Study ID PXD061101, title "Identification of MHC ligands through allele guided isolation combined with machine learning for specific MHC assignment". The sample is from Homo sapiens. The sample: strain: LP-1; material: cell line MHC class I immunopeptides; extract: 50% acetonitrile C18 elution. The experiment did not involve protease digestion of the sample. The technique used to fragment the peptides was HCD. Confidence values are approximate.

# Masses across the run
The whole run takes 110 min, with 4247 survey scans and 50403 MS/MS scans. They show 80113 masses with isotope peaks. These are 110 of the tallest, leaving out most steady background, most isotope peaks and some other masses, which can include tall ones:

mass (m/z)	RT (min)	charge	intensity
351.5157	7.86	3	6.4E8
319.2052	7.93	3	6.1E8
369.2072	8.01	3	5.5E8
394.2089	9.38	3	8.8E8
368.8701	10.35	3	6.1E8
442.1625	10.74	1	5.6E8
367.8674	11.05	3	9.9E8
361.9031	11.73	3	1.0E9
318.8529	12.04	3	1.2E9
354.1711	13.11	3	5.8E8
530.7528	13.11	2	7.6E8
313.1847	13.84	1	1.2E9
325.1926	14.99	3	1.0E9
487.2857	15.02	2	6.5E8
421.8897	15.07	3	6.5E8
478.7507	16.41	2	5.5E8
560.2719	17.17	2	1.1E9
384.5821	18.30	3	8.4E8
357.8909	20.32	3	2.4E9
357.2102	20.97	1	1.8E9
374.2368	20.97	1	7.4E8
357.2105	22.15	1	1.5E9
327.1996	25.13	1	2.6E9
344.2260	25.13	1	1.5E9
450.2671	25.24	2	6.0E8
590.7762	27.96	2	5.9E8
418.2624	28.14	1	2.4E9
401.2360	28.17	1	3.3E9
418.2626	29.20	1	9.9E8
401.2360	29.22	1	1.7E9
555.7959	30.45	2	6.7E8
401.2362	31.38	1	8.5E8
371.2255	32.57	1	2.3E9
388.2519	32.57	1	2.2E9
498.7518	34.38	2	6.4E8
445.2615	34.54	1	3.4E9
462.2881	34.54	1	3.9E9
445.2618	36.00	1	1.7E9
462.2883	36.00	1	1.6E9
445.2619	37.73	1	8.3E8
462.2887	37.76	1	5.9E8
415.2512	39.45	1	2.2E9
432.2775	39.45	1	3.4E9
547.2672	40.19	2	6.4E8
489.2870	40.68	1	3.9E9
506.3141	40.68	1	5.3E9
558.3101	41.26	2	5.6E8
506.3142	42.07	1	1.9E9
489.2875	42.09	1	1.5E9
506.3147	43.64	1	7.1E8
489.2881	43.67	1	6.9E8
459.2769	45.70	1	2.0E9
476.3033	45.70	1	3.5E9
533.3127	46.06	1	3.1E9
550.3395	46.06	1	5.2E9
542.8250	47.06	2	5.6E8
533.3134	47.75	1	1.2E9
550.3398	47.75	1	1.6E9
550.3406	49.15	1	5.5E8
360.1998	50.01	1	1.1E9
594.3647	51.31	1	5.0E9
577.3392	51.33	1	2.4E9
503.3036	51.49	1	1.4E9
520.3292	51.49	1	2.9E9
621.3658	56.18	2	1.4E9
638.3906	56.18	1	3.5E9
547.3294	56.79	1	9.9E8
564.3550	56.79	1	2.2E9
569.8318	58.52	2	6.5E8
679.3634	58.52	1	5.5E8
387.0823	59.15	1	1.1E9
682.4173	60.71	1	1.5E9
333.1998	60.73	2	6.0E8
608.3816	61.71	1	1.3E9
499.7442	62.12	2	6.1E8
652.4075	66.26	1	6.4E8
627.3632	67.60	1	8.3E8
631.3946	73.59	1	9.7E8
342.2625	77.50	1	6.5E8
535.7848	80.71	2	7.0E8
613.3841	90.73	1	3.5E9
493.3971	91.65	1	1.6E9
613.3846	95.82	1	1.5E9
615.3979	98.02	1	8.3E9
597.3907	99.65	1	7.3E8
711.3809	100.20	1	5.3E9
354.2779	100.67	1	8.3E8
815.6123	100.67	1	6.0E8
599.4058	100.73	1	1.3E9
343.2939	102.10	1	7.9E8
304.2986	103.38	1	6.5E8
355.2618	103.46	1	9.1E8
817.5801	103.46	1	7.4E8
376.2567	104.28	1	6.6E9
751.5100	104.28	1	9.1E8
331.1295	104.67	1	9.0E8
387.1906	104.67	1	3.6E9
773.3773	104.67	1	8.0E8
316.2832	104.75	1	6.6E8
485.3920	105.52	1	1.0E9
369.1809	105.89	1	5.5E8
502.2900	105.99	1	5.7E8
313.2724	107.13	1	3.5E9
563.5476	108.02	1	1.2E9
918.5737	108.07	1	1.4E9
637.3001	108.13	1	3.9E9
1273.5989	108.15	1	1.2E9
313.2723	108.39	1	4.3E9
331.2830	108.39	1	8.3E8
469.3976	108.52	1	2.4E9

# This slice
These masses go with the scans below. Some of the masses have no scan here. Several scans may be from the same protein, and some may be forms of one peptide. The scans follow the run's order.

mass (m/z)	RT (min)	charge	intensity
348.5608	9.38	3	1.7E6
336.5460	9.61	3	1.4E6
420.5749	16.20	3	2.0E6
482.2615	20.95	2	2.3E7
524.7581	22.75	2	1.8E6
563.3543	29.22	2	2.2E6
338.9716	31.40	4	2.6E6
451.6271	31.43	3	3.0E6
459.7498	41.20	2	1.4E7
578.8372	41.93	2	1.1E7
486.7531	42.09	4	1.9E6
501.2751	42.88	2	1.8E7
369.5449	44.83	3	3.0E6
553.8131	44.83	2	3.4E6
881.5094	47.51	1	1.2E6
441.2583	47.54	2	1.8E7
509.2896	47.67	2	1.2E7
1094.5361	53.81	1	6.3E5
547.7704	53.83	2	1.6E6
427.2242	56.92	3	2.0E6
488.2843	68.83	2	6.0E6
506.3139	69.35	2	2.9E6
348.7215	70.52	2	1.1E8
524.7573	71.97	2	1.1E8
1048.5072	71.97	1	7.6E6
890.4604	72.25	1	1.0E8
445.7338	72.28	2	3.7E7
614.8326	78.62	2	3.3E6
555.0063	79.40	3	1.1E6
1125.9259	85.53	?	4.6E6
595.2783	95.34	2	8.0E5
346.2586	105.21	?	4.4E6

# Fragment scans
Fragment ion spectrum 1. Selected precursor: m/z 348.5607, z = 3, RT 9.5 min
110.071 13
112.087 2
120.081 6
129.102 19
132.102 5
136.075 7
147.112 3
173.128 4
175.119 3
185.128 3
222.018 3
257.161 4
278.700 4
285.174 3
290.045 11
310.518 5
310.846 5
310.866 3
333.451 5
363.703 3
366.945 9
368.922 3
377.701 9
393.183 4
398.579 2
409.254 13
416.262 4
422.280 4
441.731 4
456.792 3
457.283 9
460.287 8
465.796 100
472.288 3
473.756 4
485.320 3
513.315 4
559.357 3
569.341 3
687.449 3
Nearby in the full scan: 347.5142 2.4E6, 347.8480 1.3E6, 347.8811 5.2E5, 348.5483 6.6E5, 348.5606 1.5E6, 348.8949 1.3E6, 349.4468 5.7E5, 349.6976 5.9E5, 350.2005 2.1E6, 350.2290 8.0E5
Candidate: ISRKVTRAL
How sure: 0.98
Protein: Protein BTG3 (BTG3, Q14201)
Ions assigned:
| m/z | ion |
|---|---|
| 112.09 | imm(R-NH3) |
| 132.10 | y1 |
| 173.13 | a2 |
| 185.13 | y2-H2O |
| 310.87 | y8+++ |
| 422.28 | y7++ |
| 456.79 | b8++ |
| 457.28 | y8-NH3++ |
| 460.29 | y4 |
| 465.80 | y8++ |
| 485.32 | b4 |
| 559.36 | y5 |
| 687.45 | y6 |

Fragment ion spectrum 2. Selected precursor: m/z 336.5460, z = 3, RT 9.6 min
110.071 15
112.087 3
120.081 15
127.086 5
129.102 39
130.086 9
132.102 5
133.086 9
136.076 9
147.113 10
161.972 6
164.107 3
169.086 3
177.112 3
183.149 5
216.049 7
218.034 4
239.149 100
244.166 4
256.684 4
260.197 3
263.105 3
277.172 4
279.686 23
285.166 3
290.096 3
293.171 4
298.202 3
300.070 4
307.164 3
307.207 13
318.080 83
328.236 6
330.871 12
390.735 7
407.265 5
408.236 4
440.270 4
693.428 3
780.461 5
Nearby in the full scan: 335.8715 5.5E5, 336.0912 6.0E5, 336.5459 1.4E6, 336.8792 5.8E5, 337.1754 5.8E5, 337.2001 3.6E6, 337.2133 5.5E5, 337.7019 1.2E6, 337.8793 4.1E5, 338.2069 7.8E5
Candidate: KVSSAKFLK
How sure: 0.99
Protein: 1-phosphatidylinositol 4,5-bisphosphate phosphodiesterase gamma-2 (PLCG2, P16885)
Ions assigned:
| m/z | ion |
|---|---|
| 120.08 | imm(F) |
| 129.10 | y1-H2O |
| 130.09 | y1-NH3 |
| 147.11 | y1 |
| 260.20 | y2 |
| 330.87 | precursor-NH3+++ |
| 390.74 | y7++ |
| 407.27 | y3 |
| 440.27 | y8++ |
| 693.43 | y6 |
| 780.46 | y7 |

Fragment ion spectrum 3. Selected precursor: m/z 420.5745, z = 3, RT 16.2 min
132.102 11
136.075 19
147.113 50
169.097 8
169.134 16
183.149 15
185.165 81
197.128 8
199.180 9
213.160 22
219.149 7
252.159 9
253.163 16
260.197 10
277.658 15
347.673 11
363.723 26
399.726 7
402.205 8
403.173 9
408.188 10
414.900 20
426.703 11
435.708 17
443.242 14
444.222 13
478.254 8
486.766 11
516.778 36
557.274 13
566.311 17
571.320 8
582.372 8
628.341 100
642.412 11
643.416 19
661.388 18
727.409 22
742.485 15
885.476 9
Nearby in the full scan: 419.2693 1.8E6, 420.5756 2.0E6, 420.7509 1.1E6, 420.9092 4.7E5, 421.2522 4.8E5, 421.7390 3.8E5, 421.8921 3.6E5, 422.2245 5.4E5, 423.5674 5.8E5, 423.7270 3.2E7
Candidate: KVFSHSSNLIK
How sure: 0.99
Protein: Zinc finger protein with KRAB and SCAN domains 4 (ZKSCAN4, Q969J2)
Ions assigned:
| m/z | ion |
|---|---|
| 147.11 | y1 |
| 260.20 | y2 |
| 399.73 | y7++ |
| 414.90 | precursor-NH3+++ |
| 435.71 | b8-NH3++ |
| 443.24 | y8++ |
| 444.22 | b8++ |
| 516.78 | y9++ |
| 566.31 | y10++ |
| 661.39 | y6 |
| 885.48 | y8 |

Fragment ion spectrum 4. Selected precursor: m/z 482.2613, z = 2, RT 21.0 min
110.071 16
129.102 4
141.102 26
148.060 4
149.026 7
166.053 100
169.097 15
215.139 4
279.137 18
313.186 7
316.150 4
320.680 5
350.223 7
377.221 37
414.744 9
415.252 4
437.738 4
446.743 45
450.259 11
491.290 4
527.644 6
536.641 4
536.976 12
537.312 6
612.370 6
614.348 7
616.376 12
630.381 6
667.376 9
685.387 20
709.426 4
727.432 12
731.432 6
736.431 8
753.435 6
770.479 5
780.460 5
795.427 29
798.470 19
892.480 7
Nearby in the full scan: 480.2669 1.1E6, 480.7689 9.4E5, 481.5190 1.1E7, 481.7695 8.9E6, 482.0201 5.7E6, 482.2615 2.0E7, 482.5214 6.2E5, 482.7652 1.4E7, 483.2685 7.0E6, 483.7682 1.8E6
Candidate: APSKTSLIM[Oxidation]
How sure: 0.99
Protein: Forkhead box protein P1 (FOXP1, Q9H334)
Ions assigned:
| m/z | ion |
|---|---|
| 141.10 | a2 |
| 166.05 | y1 |
| 169.10 | b2 |
| 215.14 | y2-CH4SO |
| 279.14 | y2 |
| 313.19 | PSK internal |
| 414.74 | y8-CH4SO++ |
| 415.25 | y4-CH4SO |
| 437.74 | y8-H2O++ |
| 446.74 | y8++ |
| 450.26 | precursor-CH4SO++ |
| 614.35 | PSKTSL internal |
| 667.38 | b7-H2O |
| 685.39 | b7 |
| 731.43 | y7-CH4SO |
| 770.48 | a8 |
| 780.46 | b8-H2O |
| 795.43 | y7 |
| 798.47 | b8 |
| 892.48 | y8 |

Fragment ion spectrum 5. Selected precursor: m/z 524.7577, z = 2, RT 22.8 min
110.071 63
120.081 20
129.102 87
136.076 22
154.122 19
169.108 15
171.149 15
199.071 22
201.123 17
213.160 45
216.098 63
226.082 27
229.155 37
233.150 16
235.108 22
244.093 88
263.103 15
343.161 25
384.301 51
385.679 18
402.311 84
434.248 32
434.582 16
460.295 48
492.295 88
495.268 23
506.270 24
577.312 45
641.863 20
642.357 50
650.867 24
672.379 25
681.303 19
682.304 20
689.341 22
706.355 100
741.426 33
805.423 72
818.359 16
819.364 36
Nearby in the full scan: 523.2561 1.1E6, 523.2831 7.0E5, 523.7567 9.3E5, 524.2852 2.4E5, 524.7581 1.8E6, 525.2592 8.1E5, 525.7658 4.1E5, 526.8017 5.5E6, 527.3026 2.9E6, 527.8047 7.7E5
Candidate: NEVEALRAM[Oxidation]
How sure: 0.99
Protein: Rab GTPase-activating protein 1-like (RABGAP1L, Q5R372)
Ions assigned:
| m/z | ion |
|---|---|
| 216.10 | a2 |
| 226.08 | b2-H2O |
| 244.09 | b2 |
| 343.16 | b3 |
| 577.31 | y5 |
| 642.36 | y6-CH4SO |
| 706.36 | y6 |
| 741.43 | y7-CH4SO |
| 805.42 | y7 |

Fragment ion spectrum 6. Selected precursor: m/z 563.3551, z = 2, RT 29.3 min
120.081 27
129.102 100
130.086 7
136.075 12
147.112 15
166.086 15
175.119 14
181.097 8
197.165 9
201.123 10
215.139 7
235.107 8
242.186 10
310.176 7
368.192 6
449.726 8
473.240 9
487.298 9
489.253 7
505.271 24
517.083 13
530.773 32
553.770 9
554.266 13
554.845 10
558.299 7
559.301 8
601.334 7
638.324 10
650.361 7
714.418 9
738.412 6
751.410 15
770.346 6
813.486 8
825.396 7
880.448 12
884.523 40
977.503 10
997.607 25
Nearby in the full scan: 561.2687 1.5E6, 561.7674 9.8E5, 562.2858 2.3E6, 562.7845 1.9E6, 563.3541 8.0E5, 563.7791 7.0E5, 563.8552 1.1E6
Candidate: KLAVLKYYK
How sure: 0.99
Protein: Ubiquitin-ribosomal protein eS31 fusion protein (RPS27A, P62979)
Ions assigned:
| m/z | ion |
|---|---|
| 129.10 | y1-H2O |
| 130.09 | y1-NH3 |
| 136.08 | imm(Y) |
| 147.11 | y1 |
| 242.19 | b2 |
| 310.18 | y2 |
| 473.24 | y3 |
| 554.85 | precursor-NH3++ |
| 601.33 | y4 |
| 714.42 | y5 |
| 813.49 | y6 |
| 884.52 | y7 |
| 997.61 | y8 |

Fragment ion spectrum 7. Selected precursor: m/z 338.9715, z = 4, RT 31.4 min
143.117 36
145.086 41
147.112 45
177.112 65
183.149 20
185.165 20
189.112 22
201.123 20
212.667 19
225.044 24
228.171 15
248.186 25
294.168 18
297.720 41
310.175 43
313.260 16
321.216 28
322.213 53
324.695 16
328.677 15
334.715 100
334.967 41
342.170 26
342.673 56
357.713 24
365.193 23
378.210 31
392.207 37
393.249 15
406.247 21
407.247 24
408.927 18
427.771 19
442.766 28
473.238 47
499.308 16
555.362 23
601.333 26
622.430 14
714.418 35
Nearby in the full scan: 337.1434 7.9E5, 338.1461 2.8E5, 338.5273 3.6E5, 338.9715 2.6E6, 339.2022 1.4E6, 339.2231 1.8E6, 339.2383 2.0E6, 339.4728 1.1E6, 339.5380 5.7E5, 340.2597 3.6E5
Against scan 6, this peptide measures about 227.16 Da heavier. The peaks in common include that scan's y1, y2, y3, y4 and y5.
Candidate: KVKLAVLKYYK
How sure: 0.99
Protein: Ubiquitin-ribosomal protein eS31 fusion protein (RPS27A, P62979)
Ions assigned:
| m/z | ion |
|---|---|
| 147.11 | y1 |
| 228.17 | b2 |
| 310.18 | y2 |
| 334.72 | precursor-NH3++++ |
| 334.97 | precursor-NH3++++ 13C |
| 357.71 | y5++ |
| 407.25 | y6++ |
| 408.93 | y10+++ |
| 442.77 | y7++ |
| 473.24 | y3 |
| 499.31 | y8++ |
| 601.33 | y4 |
| 622.43 | b6-NH3 |
| 714.42 | y5 |

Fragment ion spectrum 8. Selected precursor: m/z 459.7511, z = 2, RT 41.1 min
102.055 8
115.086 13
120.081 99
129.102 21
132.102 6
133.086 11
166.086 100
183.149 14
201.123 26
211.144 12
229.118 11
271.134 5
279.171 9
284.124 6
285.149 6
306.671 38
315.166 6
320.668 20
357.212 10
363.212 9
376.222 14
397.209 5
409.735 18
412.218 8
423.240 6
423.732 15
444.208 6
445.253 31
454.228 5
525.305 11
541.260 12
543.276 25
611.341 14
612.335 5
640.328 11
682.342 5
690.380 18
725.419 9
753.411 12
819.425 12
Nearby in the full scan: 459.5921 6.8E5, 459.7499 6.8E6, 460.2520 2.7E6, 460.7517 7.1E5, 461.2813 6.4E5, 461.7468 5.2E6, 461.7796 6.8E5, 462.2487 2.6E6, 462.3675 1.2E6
Candidate: VEKDAPLF
How sure: 0.99
Protein: Interferon regulatory factor 2 (IRF2, P14316)
Ions assigned:
| m/z | ion |
|---|---|
| 102.06 | imm(E) |
| 120.08 | imm(F) |
| 166.09 | y1 |
| 183.15 | PL-CO internal |
| 201.12 | a2 |
| 211.14 | PL internal |
| 229.12 | b2 |
| 279.17 | y2 |
| 284.12 | DAP internal |
| 315.17 | KDA internal |
| 320.67 | b6++ |
| 357.21 | b3 |
| 376.22 | y3 |
| 397.21 | DAPL internal |
| 412.22 | KDAP internal |
| 444.21 | EKDA internal |
| 454.23 | b4-H2O |
| 543.28 | b5 |
| 612.34 | a6 |
| 640.33 | b6 |
| 690.38 | y6 |
| 725.42 | a7 |
| 753.41 | b7 |
| 819.43 | y7 |

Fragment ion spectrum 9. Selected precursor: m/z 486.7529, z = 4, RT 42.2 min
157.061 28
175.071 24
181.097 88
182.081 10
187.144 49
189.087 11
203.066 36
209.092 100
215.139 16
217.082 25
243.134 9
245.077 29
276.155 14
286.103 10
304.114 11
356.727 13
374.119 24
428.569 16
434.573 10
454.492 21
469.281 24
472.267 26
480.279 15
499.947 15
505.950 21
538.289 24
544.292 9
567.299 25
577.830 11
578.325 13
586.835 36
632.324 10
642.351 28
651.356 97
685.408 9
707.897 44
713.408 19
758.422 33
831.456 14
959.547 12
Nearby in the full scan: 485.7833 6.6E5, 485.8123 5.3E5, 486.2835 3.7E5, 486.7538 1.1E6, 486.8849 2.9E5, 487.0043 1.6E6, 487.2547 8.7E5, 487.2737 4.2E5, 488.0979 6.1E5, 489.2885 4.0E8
Candidate: EPSDTIENVKAKIQDKE
How sure: 0.99
Protein: Ubiquitin-ribosomal protein eS31 fusion protein (RPS27A, P62979) (or a close relative)
Ions assigned:
| m/z | ion |
|---|---|
| 175.07 | SD-CO internal |
| 187.14 | TI-CO internal |
| 189.09 | DT-CO internal |
| 203.07 | SD internal |
| 209.09 | b2-H2O |
| 215.14 | TI internal |
| 217.08 | DT internal |
| 243.13 | IE internal |
| 276.16 | y2 |
| 286.10 | SDT-H2O internal |
| 304.11 | SDT internal |
| 434.57 | y11+++ |
| 454.49 | y16++++ |
| 472.27 | y12+++ |
| 480.28 | y8++ |
| 505.95 | y13+++ |
| 544.29 | y14+++ |
| 577.83 | y10-H2O++ |
| 578.33 | y10-NH3++ |
| 586.84 | y10++ |
| 632.32 | y5 |
| 642.35 | y11-H2O++ |
| 651.36 | y11++ |
| 707.90 | y12++ |
| 758.42 | y13++ |
| 831.46 | y7 |
| 959.55 | y8 |

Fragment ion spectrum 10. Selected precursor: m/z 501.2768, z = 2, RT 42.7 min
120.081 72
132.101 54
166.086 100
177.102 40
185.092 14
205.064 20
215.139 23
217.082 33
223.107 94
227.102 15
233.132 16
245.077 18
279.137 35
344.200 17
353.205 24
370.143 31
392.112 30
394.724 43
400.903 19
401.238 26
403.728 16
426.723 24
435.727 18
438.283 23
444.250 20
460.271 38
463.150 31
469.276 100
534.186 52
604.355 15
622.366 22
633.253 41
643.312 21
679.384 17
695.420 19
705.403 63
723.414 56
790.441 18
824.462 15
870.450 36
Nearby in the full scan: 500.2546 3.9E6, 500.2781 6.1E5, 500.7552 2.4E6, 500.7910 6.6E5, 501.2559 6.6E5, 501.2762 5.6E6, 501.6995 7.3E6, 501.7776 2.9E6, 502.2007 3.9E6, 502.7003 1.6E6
Candidate: APRLPSTM[Oxidation]L
How sure: 0.99
Protein: Proteinase-activated receptor 4 (F2RL3, Q96RI0)
Ions assigned:
| m/z | ion |
|---|---|
| 132.10 | y1 |
| 215.14 | y2-CH4SO |
| 279.14 | y2 |
| 353.21 | b7-H2O++ |
| 426.72 | b8-H2O++ |
| 435.73 | b8++ |
| 438.28 | b4 |
| 469.28 | precursor-CH4SO++ |
| 604.36 | b6-H2O |
| 622.37 | b6 |
| 695.42 | a7 |
| 705.40 | b7-H2O |
| 723.41 | b7 |
| 870.45 | b8 |

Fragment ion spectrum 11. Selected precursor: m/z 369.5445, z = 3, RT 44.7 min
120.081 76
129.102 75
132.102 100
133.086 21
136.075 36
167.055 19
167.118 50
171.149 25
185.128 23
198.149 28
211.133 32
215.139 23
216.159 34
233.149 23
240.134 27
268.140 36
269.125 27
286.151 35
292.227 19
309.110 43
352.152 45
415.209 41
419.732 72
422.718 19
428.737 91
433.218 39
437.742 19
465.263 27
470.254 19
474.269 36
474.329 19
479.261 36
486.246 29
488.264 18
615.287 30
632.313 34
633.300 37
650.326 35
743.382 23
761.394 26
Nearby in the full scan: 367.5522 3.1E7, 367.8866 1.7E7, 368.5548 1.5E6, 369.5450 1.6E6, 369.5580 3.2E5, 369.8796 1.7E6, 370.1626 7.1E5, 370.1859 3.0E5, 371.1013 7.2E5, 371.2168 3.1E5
Candidate: ERFAEKLTL
How sure: 0.99
Protein: Protein BTG3 (BTG3, Q14201)
Ions assigned:
| m/z | ion |
|---|---|
| 120.08 | imm(F) |
| 132.10 | y1 |
| 215.14 | y2-H2O |
| 233.15 | y2 |
| 268.14 | b2-H2O |
| 269.13 | b2-NH3 |
| 286.15 | b2 |
| 415.21 | b3-H2O |
| 428.74 | b7-H2O++ |
| 433.22 | b3 |
| 437.74 | b7++ |
| 474.33 | y4 |
| 479.26 | b8-H2O++ |
| 486.25 | b4-H2O |
| 488.26 | b8++ |
| 615.29 | b5-H2O |
| 633.30 | b5 |
| 743.38 | b6-H2O |
| 761.39 | b6 |

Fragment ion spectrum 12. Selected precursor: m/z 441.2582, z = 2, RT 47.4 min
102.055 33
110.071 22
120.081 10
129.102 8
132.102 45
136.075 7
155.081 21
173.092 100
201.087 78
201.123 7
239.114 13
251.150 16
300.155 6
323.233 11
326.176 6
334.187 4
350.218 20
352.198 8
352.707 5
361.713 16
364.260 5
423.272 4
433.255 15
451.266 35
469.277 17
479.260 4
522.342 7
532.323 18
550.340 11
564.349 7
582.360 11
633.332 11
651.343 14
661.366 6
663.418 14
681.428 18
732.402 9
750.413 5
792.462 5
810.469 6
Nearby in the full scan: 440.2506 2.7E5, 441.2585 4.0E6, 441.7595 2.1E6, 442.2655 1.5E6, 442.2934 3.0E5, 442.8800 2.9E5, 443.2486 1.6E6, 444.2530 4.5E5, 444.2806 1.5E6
Candidate: AEVLHTVL
How sure: 0.99
Protein: Cytoplasmic tRNA 2-thiolation protein 1 (CTU1, Q7Z7A3)
Ions assigned:
| m/z | ion |
|---|---|
| 102.06 | imm(E) |
| 110.07 | imm(H) |
| 132.10 | y1 |
| 173.09 | a2 |
| 201.09 | b2 |
| 201.12 | TV internal |
| 239.11 | HT internal |
| 251.15 | LH internal |
| 300.16 | b3 |
| 326.18 | b6++ |
| 334.19 | LHT-H2O internal |
| 350.22 | VLH internal |
| 352.20 | LHT internal |
| 451.27 | y4-H2O |
| 469.28 | y4 |
| 479.26 | EVLH internal |
| 564.35 | y5-H2O |
| 582.36 | y5 |
| 633.33 | b6-H2O |
| 651.34 | b6 |
| 663.42 | y6-H2O |
| 681.43 | y6 |
| 732.40 | b7-H2O |
| 750.41 | b7 |
| 792.46 | y7-H2O |
| 810.47 | y7 |

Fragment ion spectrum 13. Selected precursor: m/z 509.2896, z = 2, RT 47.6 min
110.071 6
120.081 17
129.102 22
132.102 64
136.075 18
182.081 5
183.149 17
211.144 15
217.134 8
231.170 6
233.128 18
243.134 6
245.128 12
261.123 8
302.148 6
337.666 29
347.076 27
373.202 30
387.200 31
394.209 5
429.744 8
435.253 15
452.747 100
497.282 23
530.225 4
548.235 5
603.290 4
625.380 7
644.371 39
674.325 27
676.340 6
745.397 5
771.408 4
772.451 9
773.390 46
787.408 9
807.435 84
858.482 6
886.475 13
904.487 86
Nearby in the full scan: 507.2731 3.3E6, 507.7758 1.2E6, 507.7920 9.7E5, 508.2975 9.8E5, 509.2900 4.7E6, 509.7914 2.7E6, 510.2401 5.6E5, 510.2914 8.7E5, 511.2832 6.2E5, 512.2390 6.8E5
Candidate: IPYARDAVI
How sure: 0.99
Protein: Vesicle transport protein SFT2A (SFT2D1, Q8WV19)
Ions assigned:
| m/z | ion |
|---|---|
| 132.10 | y1 |
| 136.08 | imm(Y) |
| 183.15 | a2 |
| 211.14 | b2 |
| 231.17 | y2 |
| 233.13 | PY-CO internal |
| 261.12 | PY internal |
| 394.21 | b7++ |
| 452.75 | y8++ |
| 603.29 | PYARD internal |
| 644.37 | y6 |
| 674.33 | PYARDA internal |
| 787.41 | b7 |
| 807.44 | y7 |
| 858.48 | a8 |
| 886.48 | b8 |
| 904.49 | y8 |

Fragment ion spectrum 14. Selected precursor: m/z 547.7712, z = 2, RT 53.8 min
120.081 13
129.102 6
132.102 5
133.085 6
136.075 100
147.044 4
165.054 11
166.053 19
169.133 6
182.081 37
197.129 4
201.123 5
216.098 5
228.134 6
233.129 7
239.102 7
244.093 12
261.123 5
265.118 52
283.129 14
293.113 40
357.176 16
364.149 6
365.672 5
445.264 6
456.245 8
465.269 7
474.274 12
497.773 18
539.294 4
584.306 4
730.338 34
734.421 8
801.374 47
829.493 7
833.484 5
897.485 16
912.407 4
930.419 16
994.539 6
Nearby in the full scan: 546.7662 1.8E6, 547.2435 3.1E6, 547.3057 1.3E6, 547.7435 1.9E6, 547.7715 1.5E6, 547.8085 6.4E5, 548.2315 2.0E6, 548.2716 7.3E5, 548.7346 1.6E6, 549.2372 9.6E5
Candidate: NELVQVETY
How sure: 0.98
Protein: Probable E3 ubiquitin-protein ligase HECTD4 (HECTD4, Q9Y4D8)
Ions assigned:
| m/z | ion |
|---|---|
| 136.08 | imm(Y) |
| 182.08 | y1 |
| 216.10 | a2 |
| 228.13 | VQ internal |
| 244.09 | b2 |
| 265.12 | y2-H2O |
| 283.13 | y2 |
| 357.18 | b3 |
| 456.25 | b4 |
| 584.31 | b5 |

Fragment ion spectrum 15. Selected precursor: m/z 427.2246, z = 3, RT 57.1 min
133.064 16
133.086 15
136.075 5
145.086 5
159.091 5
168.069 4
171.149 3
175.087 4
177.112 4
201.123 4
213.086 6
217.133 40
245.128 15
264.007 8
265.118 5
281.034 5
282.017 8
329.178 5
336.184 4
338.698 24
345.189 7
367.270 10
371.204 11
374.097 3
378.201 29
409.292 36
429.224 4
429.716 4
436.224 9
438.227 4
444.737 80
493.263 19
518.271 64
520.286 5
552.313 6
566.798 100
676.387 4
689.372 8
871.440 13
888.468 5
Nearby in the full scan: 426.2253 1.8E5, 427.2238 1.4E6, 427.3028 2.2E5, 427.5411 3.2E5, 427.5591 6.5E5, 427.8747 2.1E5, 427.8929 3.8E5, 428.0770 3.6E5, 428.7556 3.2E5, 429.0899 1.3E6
Candidate: FPFPDRPRTF
How sure: 0.99
Protein: Cytoplasmic polyadenylation element-binding protein 4 (CPEB4, Q17RY0)
Ions assigned:
| m/z | ion |
|---|---|
| 213.09 | PD internal |
| 217.13 | a2 |
| 245.13 | b2 |
| 338.70 | y5++ |
| 378.20 | y9+++ |
| 436.22 | y7-NH3++ |
| 444.74 | y7++ |
| 518.27 | y8++ |
| 520.29 | y4 |
| 566.80 | y9++ |
| 676.39 | y5 |
| 871.44 | y7-NH3 |
| 888.47 | y7 |

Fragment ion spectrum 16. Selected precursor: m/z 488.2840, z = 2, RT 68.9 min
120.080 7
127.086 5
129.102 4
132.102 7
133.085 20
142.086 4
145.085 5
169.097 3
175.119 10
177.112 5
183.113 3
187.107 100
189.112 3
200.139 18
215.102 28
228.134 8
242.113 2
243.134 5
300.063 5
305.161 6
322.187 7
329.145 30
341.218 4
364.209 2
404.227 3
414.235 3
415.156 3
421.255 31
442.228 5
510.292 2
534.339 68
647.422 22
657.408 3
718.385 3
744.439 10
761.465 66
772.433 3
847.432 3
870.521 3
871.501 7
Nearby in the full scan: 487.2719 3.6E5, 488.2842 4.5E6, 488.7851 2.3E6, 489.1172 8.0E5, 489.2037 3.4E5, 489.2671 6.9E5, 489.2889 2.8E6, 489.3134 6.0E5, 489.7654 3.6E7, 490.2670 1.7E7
Candidate: DVNIIVFR
How sure: 0.99
Protein: BOS complex subunit NOMO1 (NOMO1, Q15155) (or a close relative)
Ions assigned:
| m/z | ion |
|---|---|
| 120.08 | imm(F) |
| 175.12 | y1 |
| 187.11 | a2 |
| 200.14 | NI-CO internal |
| 215.10 | b2 |
| 228.13 | NI internal |
| 305.16 | y2-NH3 |
| 322.19 | y2 |
| 329.15 | b3 |
| 341.22 | NII internal |
| 404.23 | y3-NH3 |
| 414.24 | a4 |
| 421.26 | y3 |
| 442.23 | b4 |
| 534.34 | y4 |
| 647.42 | y5 |
| 744.44 | y6-NH3 |
| 761.47 | y6 |

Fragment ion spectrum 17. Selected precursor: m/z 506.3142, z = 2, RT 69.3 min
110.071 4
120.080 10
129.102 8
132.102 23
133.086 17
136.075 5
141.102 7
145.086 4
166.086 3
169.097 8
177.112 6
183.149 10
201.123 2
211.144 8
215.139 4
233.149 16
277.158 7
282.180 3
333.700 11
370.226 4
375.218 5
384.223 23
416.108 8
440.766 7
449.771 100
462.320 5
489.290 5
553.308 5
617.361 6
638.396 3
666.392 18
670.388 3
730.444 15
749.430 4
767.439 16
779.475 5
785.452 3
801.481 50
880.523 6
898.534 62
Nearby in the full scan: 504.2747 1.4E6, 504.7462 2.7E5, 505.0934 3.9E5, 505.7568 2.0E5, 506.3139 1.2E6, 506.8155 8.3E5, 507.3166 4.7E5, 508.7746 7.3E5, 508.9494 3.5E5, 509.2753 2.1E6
Candidate: IPAIRDITL
How sure: 0.99
Protein: Probable E3 ubiquitin-protein ligase HECTD4 (HECTD4, Q9Y4D8)
Ions assigned:
| m/z | ion |
|---|---|
| 132.10 | y1 |
| 141.10 | PA-CO internal |
| 169.10 | PA internal |
| 183.15 | a2 |
| 211.14 | b2 |
| 215.14 | y2-H2O |
| 233.15 | y2 |
| 282.18 | b3 |
| 333.70 | b6++ |
| 440.77 | b8++ |
| 449.77 | y8++ |
| 553.31 | PAIRD internal |
| 617.36 | y5 |
| 638.40 | a6 |
| 666.39 | b6 |
| 730.44 | y6 |
| 779.48 | b7 |
| 801.48 | y7 |
| 880.52 | b8 |
| 898.53 | y8 |

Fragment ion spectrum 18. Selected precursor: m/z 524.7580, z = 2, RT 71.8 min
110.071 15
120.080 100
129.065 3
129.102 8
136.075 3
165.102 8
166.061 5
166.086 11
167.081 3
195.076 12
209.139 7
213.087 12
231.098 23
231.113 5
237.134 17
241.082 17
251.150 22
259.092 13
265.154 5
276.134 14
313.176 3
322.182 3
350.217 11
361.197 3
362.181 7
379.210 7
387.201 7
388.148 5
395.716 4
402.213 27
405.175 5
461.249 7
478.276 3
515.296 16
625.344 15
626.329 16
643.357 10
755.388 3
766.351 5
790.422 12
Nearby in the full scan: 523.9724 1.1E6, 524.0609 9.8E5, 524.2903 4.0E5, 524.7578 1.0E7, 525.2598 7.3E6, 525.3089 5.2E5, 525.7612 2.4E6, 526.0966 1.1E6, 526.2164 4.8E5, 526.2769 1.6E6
Candidate: EEFQIHVF
How sure: 0.98
Protein: Rab GTPase-activating protein 1-like (RABGAP1L, Q5R372)
Ions assigned:
| m/z | ion |
|---|---|
| 110.07 | imm(H) |
| 120.08 | imm(F) |
| 166.09 | y1 |
| 209.14 | HV-CO internal |
| 231.10 | a2 |
| 237.13 | HV internal |
| 241.08 | b2-H2O |
| 251.15 | IH internal |
| 259.09 | b2 |
| 265.15 | y2 |
| 276.13 | FQ internal |
| 322.18 | y5++ |
| 350.22 | IHV internal |
| 379.21 | QIH internal |
| 387.20 | y6-NH3++ |
| 388.15 | b3-H2O |
| 395.72 | y6++ |
| 402.21 | y3 |
| 405.18 | EFQ internal |
| 478.28 | QIHV internal |
| 515.30 | y4 |
| 626.33 | y5-NH3 |
| 643.36 | y5 |
| 766.35 | b6-H2O |
| 790.42 | y6 |

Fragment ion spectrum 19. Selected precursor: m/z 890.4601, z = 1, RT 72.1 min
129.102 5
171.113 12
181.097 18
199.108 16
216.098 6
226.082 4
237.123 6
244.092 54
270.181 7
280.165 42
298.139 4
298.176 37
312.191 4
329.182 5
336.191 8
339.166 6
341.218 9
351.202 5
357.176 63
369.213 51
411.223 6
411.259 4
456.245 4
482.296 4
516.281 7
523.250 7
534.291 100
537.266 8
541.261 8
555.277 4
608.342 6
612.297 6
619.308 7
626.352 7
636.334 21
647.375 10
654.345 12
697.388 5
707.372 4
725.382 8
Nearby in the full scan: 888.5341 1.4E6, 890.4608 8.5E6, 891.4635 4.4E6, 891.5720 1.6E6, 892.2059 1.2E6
Candidate: NELPTVAF
How sure: 0.99
Protein: Guanine nucleotide-binding protein-like 3-like protein (GNL3L, Q9NVN8)
Ions assigned:
| m/z | ion |
|---|---|
| 171.11 | VA internal |
| 181.10 | PT-H2O internal |
| 199.11 | PT internal |
| 216.10 | a2 |
| 237.12 | y2 |
| 244.09 | b2 |
| 280.17 | PTV-H2O internal |
| 298.18 | PTV internal |
| 312.19 | LPT internal |
| 329.18 | a3 |
| 336.19 | y3 |
| 357.18 | b3 |
| 369.21 | PTVA internal |
| 411.26 | LPTV internal |
| 516.28 | y5-H2O |
| 534.29 | y5 |
| 537.27 | b5-H2O |
| 555.28 | b5 |
| 626.35 | a6 |
| 636.33 | b6-H2O |
| 647.38 | y6 |
| 654.35 | b6 |
| 697.39 | a7 |
| 707.37 | b7-H2O |
| 725.38 | b7 |

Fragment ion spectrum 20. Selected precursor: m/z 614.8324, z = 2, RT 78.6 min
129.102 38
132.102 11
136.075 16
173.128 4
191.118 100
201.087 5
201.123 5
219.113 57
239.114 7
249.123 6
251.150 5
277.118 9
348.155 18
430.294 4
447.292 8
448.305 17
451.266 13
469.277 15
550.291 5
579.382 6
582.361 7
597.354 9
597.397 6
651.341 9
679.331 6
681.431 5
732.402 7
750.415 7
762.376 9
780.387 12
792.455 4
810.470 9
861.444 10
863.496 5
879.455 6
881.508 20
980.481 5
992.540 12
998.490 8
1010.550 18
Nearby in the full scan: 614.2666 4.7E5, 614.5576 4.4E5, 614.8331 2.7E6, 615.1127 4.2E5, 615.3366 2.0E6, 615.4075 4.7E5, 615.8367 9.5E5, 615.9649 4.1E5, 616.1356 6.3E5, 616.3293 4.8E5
Compared with scan 12, this peptide measures about 347.15 Da heavier. Shared peaks include that scan's y1, y4, y5, y6 and y7. Moved by the same mass: that scan's b6 to 998.49 (b9 here).
Candidate: AFEAEVLHTVL
How sure: 0.99
Protein: Cytoplasmic tRNA 2-thiolation protein 1 (CTU1, Q7Z7A3)
Ions assigned:
| m/z | ion |
|---|---|
| 132.10 | y1 |
| 173.13 | TV-CO internal |
| 191.12 | a2 |
| 201.09 | EA internal |
| 201.12 | TV internal |
| 219.11 | b2 |
| 239.11 | HT internal |
| 249.12 | FE-CO internal |
| 251.15 | LH internal |
| 277.12 | FE internal |
| 348.16 | b3 |
| 451.27 | y4-H2O |
| 469.28 | y4 |
| 582.36 | y5 |
| 681.43 | y6 |
| 792.46 | y7-H2O |
| 810.47 | y7 |
| 863.50 | y8-H2O |
| 881.51 | y8 |
| 980.48 | b9-H2O |
| 992.54 | y9-H2O |
| 998.49 | b9 |
| 1010.55 | y9 |

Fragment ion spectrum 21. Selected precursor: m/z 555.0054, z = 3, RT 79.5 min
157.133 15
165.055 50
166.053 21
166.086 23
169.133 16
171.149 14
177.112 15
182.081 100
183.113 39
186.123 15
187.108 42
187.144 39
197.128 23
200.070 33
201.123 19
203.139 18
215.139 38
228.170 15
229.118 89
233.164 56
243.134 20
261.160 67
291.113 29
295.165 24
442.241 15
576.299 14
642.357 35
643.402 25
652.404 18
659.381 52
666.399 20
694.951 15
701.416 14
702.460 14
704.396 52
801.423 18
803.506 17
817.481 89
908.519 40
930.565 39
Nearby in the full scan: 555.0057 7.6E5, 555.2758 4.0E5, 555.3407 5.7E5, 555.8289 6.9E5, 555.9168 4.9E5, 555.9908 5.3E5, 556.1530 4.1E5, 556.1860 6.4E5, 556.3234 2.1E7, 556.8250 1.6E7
Candidate: IFVKTLTGKTITLEV
How sure: 0.90
Protein: Ubiquitin-ribosomal protein eS31 fusion protein (RPS27A, P62979) (or a close relative)
Ions assigned:
| m/z | ion |
|---|---|
| 229.12 | y2-H2O |
| 233.16 | a2 |
| 261.16 | b2 |
| 643.40 | b12-H2O++ |
| 652.40 | b12++ |
| 702.46 | b6 |
| 803.51 | b7 |

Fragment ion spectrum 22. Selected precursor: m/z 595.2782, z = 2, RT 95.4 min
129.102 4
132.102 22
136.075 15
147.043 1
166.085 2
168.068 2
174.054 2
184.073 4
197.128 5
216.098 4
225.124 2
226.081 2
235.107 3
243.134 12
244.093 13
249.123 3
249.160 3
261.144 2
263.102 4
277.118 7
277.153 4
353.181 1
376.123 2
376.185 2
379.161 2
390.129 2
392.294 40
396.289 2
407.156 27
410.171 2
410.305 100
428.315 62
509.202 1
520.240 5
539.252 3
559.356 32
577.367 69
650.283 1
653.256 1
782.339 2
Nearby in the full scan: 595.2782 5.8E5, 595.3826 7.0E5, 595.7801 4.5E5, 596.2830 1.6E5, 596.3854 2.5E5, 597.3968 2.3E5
Candidate: NEYIFDFEL
How sure: 0.90
Protein: Ubiquitin-conjugating enzyme E2 J1 (UBE2J1, Q9Y385)
Ions assigned:
| m/z | ion |
|---|---|
| 132.10 | y1 |
| 136.08 | imm(Y) |
| 216.10 | a2 |
| 226.08 | b2-H2O |
| 243.13 | y2-H2O |
| 244.09 | b2 |
| 261.14 | y2 |
| 376.19 | IFD internal |
| 379.16 | a3 |
| 390.13 | b3-NH3 |
| 407.16 | b3 |
| 410.17 | FDF internal |
| 520.24 | b4 |
| 539.25 | YIFD internal |
| 650.28 | b5-NH3 |
| 782.34 | b6 |

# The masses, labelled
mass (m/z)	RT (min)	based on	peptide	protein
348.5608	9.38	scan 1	ISRKVTRAL	BTG3
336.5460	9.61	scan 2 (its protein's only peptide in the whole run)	KVSSAKFLK	PLCG2 (rests on one peptide)
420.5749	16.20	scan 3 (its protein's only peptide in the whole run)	KVFSHSSNLIK	ZKSCAN4 (rests on one peptide)
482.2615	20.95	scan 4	APSKTSLIM[Oxidation]	FOXP1
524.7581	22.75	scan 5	NEVEALRAM[Oxidation]	RABGAP1L
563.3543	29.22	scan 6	KLAVLKYYK	RPS27A
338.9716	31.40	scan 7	KVKLAVLKYYK	RPS27A
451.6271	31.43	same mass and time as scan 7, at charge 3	KVKLAVLKYYK	RPS27A
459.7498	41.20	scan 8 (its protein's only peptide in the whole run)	VEKDAPLF	IRF2 (rests on one peptide)
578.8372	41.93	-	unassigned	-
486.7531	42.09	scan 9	EPSDTIENVKAKIQDKE	RPS27A (or a close relative)
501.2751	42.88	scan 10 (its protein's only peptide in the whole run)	APRLPSTM[Oxidation]L	F2RL3 (rests on one peptide)
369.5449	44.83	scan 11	ERFAEKLTL	BTG3
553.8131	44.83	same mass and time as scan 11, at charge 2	ERFAEKLTL	BTG3
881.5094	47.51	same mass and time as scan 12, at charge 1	AEVLHTVL	CTU1
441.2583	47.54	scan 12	AEVLHTVL	CTU1
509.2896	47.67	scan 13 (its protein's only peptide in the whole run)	IPYARDAVI	SFT2D1 (rests on one peptide)
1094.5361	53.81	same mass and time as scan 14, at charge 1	NELVQVETY	HECTD4
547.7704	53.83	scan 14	NELVQVETY	HECTD4
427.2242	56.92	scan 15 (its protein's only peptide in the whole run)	FPFPDRPRTF	CPEB4 (rests on one peptide)
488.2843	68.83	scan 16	DVNIIVFR	NOMO1 (or a close relative)
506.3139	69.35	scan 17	IPAIRDITL	HECTD4
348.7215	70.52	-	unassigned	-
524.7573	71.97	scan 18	EEFQIHVF	RABGAP1L
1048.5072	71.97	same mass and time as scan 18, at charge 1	EEFQIHVF	RABGAP1L
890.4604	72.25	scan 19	NELPTVAF	GNL3L
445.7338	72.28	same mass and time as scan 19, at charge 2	NELPTVAF	GNL3L
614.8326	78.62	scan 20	AFEAEVLHTVL	CTU1
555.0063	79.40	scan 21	IFVKTLTGKTITLEV	RPS27A (or a close relative)
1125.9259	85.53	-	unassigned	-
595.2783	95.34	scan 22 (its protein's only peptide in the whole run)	NEYIFDFEL	UBE2J1 (rests on one peptide)
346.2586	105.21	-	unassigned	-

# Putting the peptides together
- Scans 1 and 11: 2 peptides of Protein BTG3 (BTG3, Q14201). These scans cover residues 28-36 and 127-135 of its 252 residues.
- Scans 5 and 18: 2 peptides of Rab GTPase-activating protein 1-like (RABGAP1L, Q5R372). These scans cover residues 147-155 and 225-232 of its 815 residues.
- Scans 6, 7, 9 and 21: 4 peptides of Ubiquitin-ribosomal protein eS31 fusion protein (RPS27A, P62979). These scans cover residues 3-34 and 97-107 of its 156 residues. 2 of the peptides could also come from a close relative.
- Scans 12 and 20: 2 peptides of Cytoplasmic tRNA 2-thiolation protein 1 (CTU1, Q7Z7A3). These scans cover residues 33-43 of its 348 residues.
- Scans 14 and 17: 2 peptides of Probable E3 ubiquitin-protein ligase HECTD4 (HECTD4, Q9Y4D8). These scans cover residues 2382-2390 and 2470-2478 of its 3996 residues.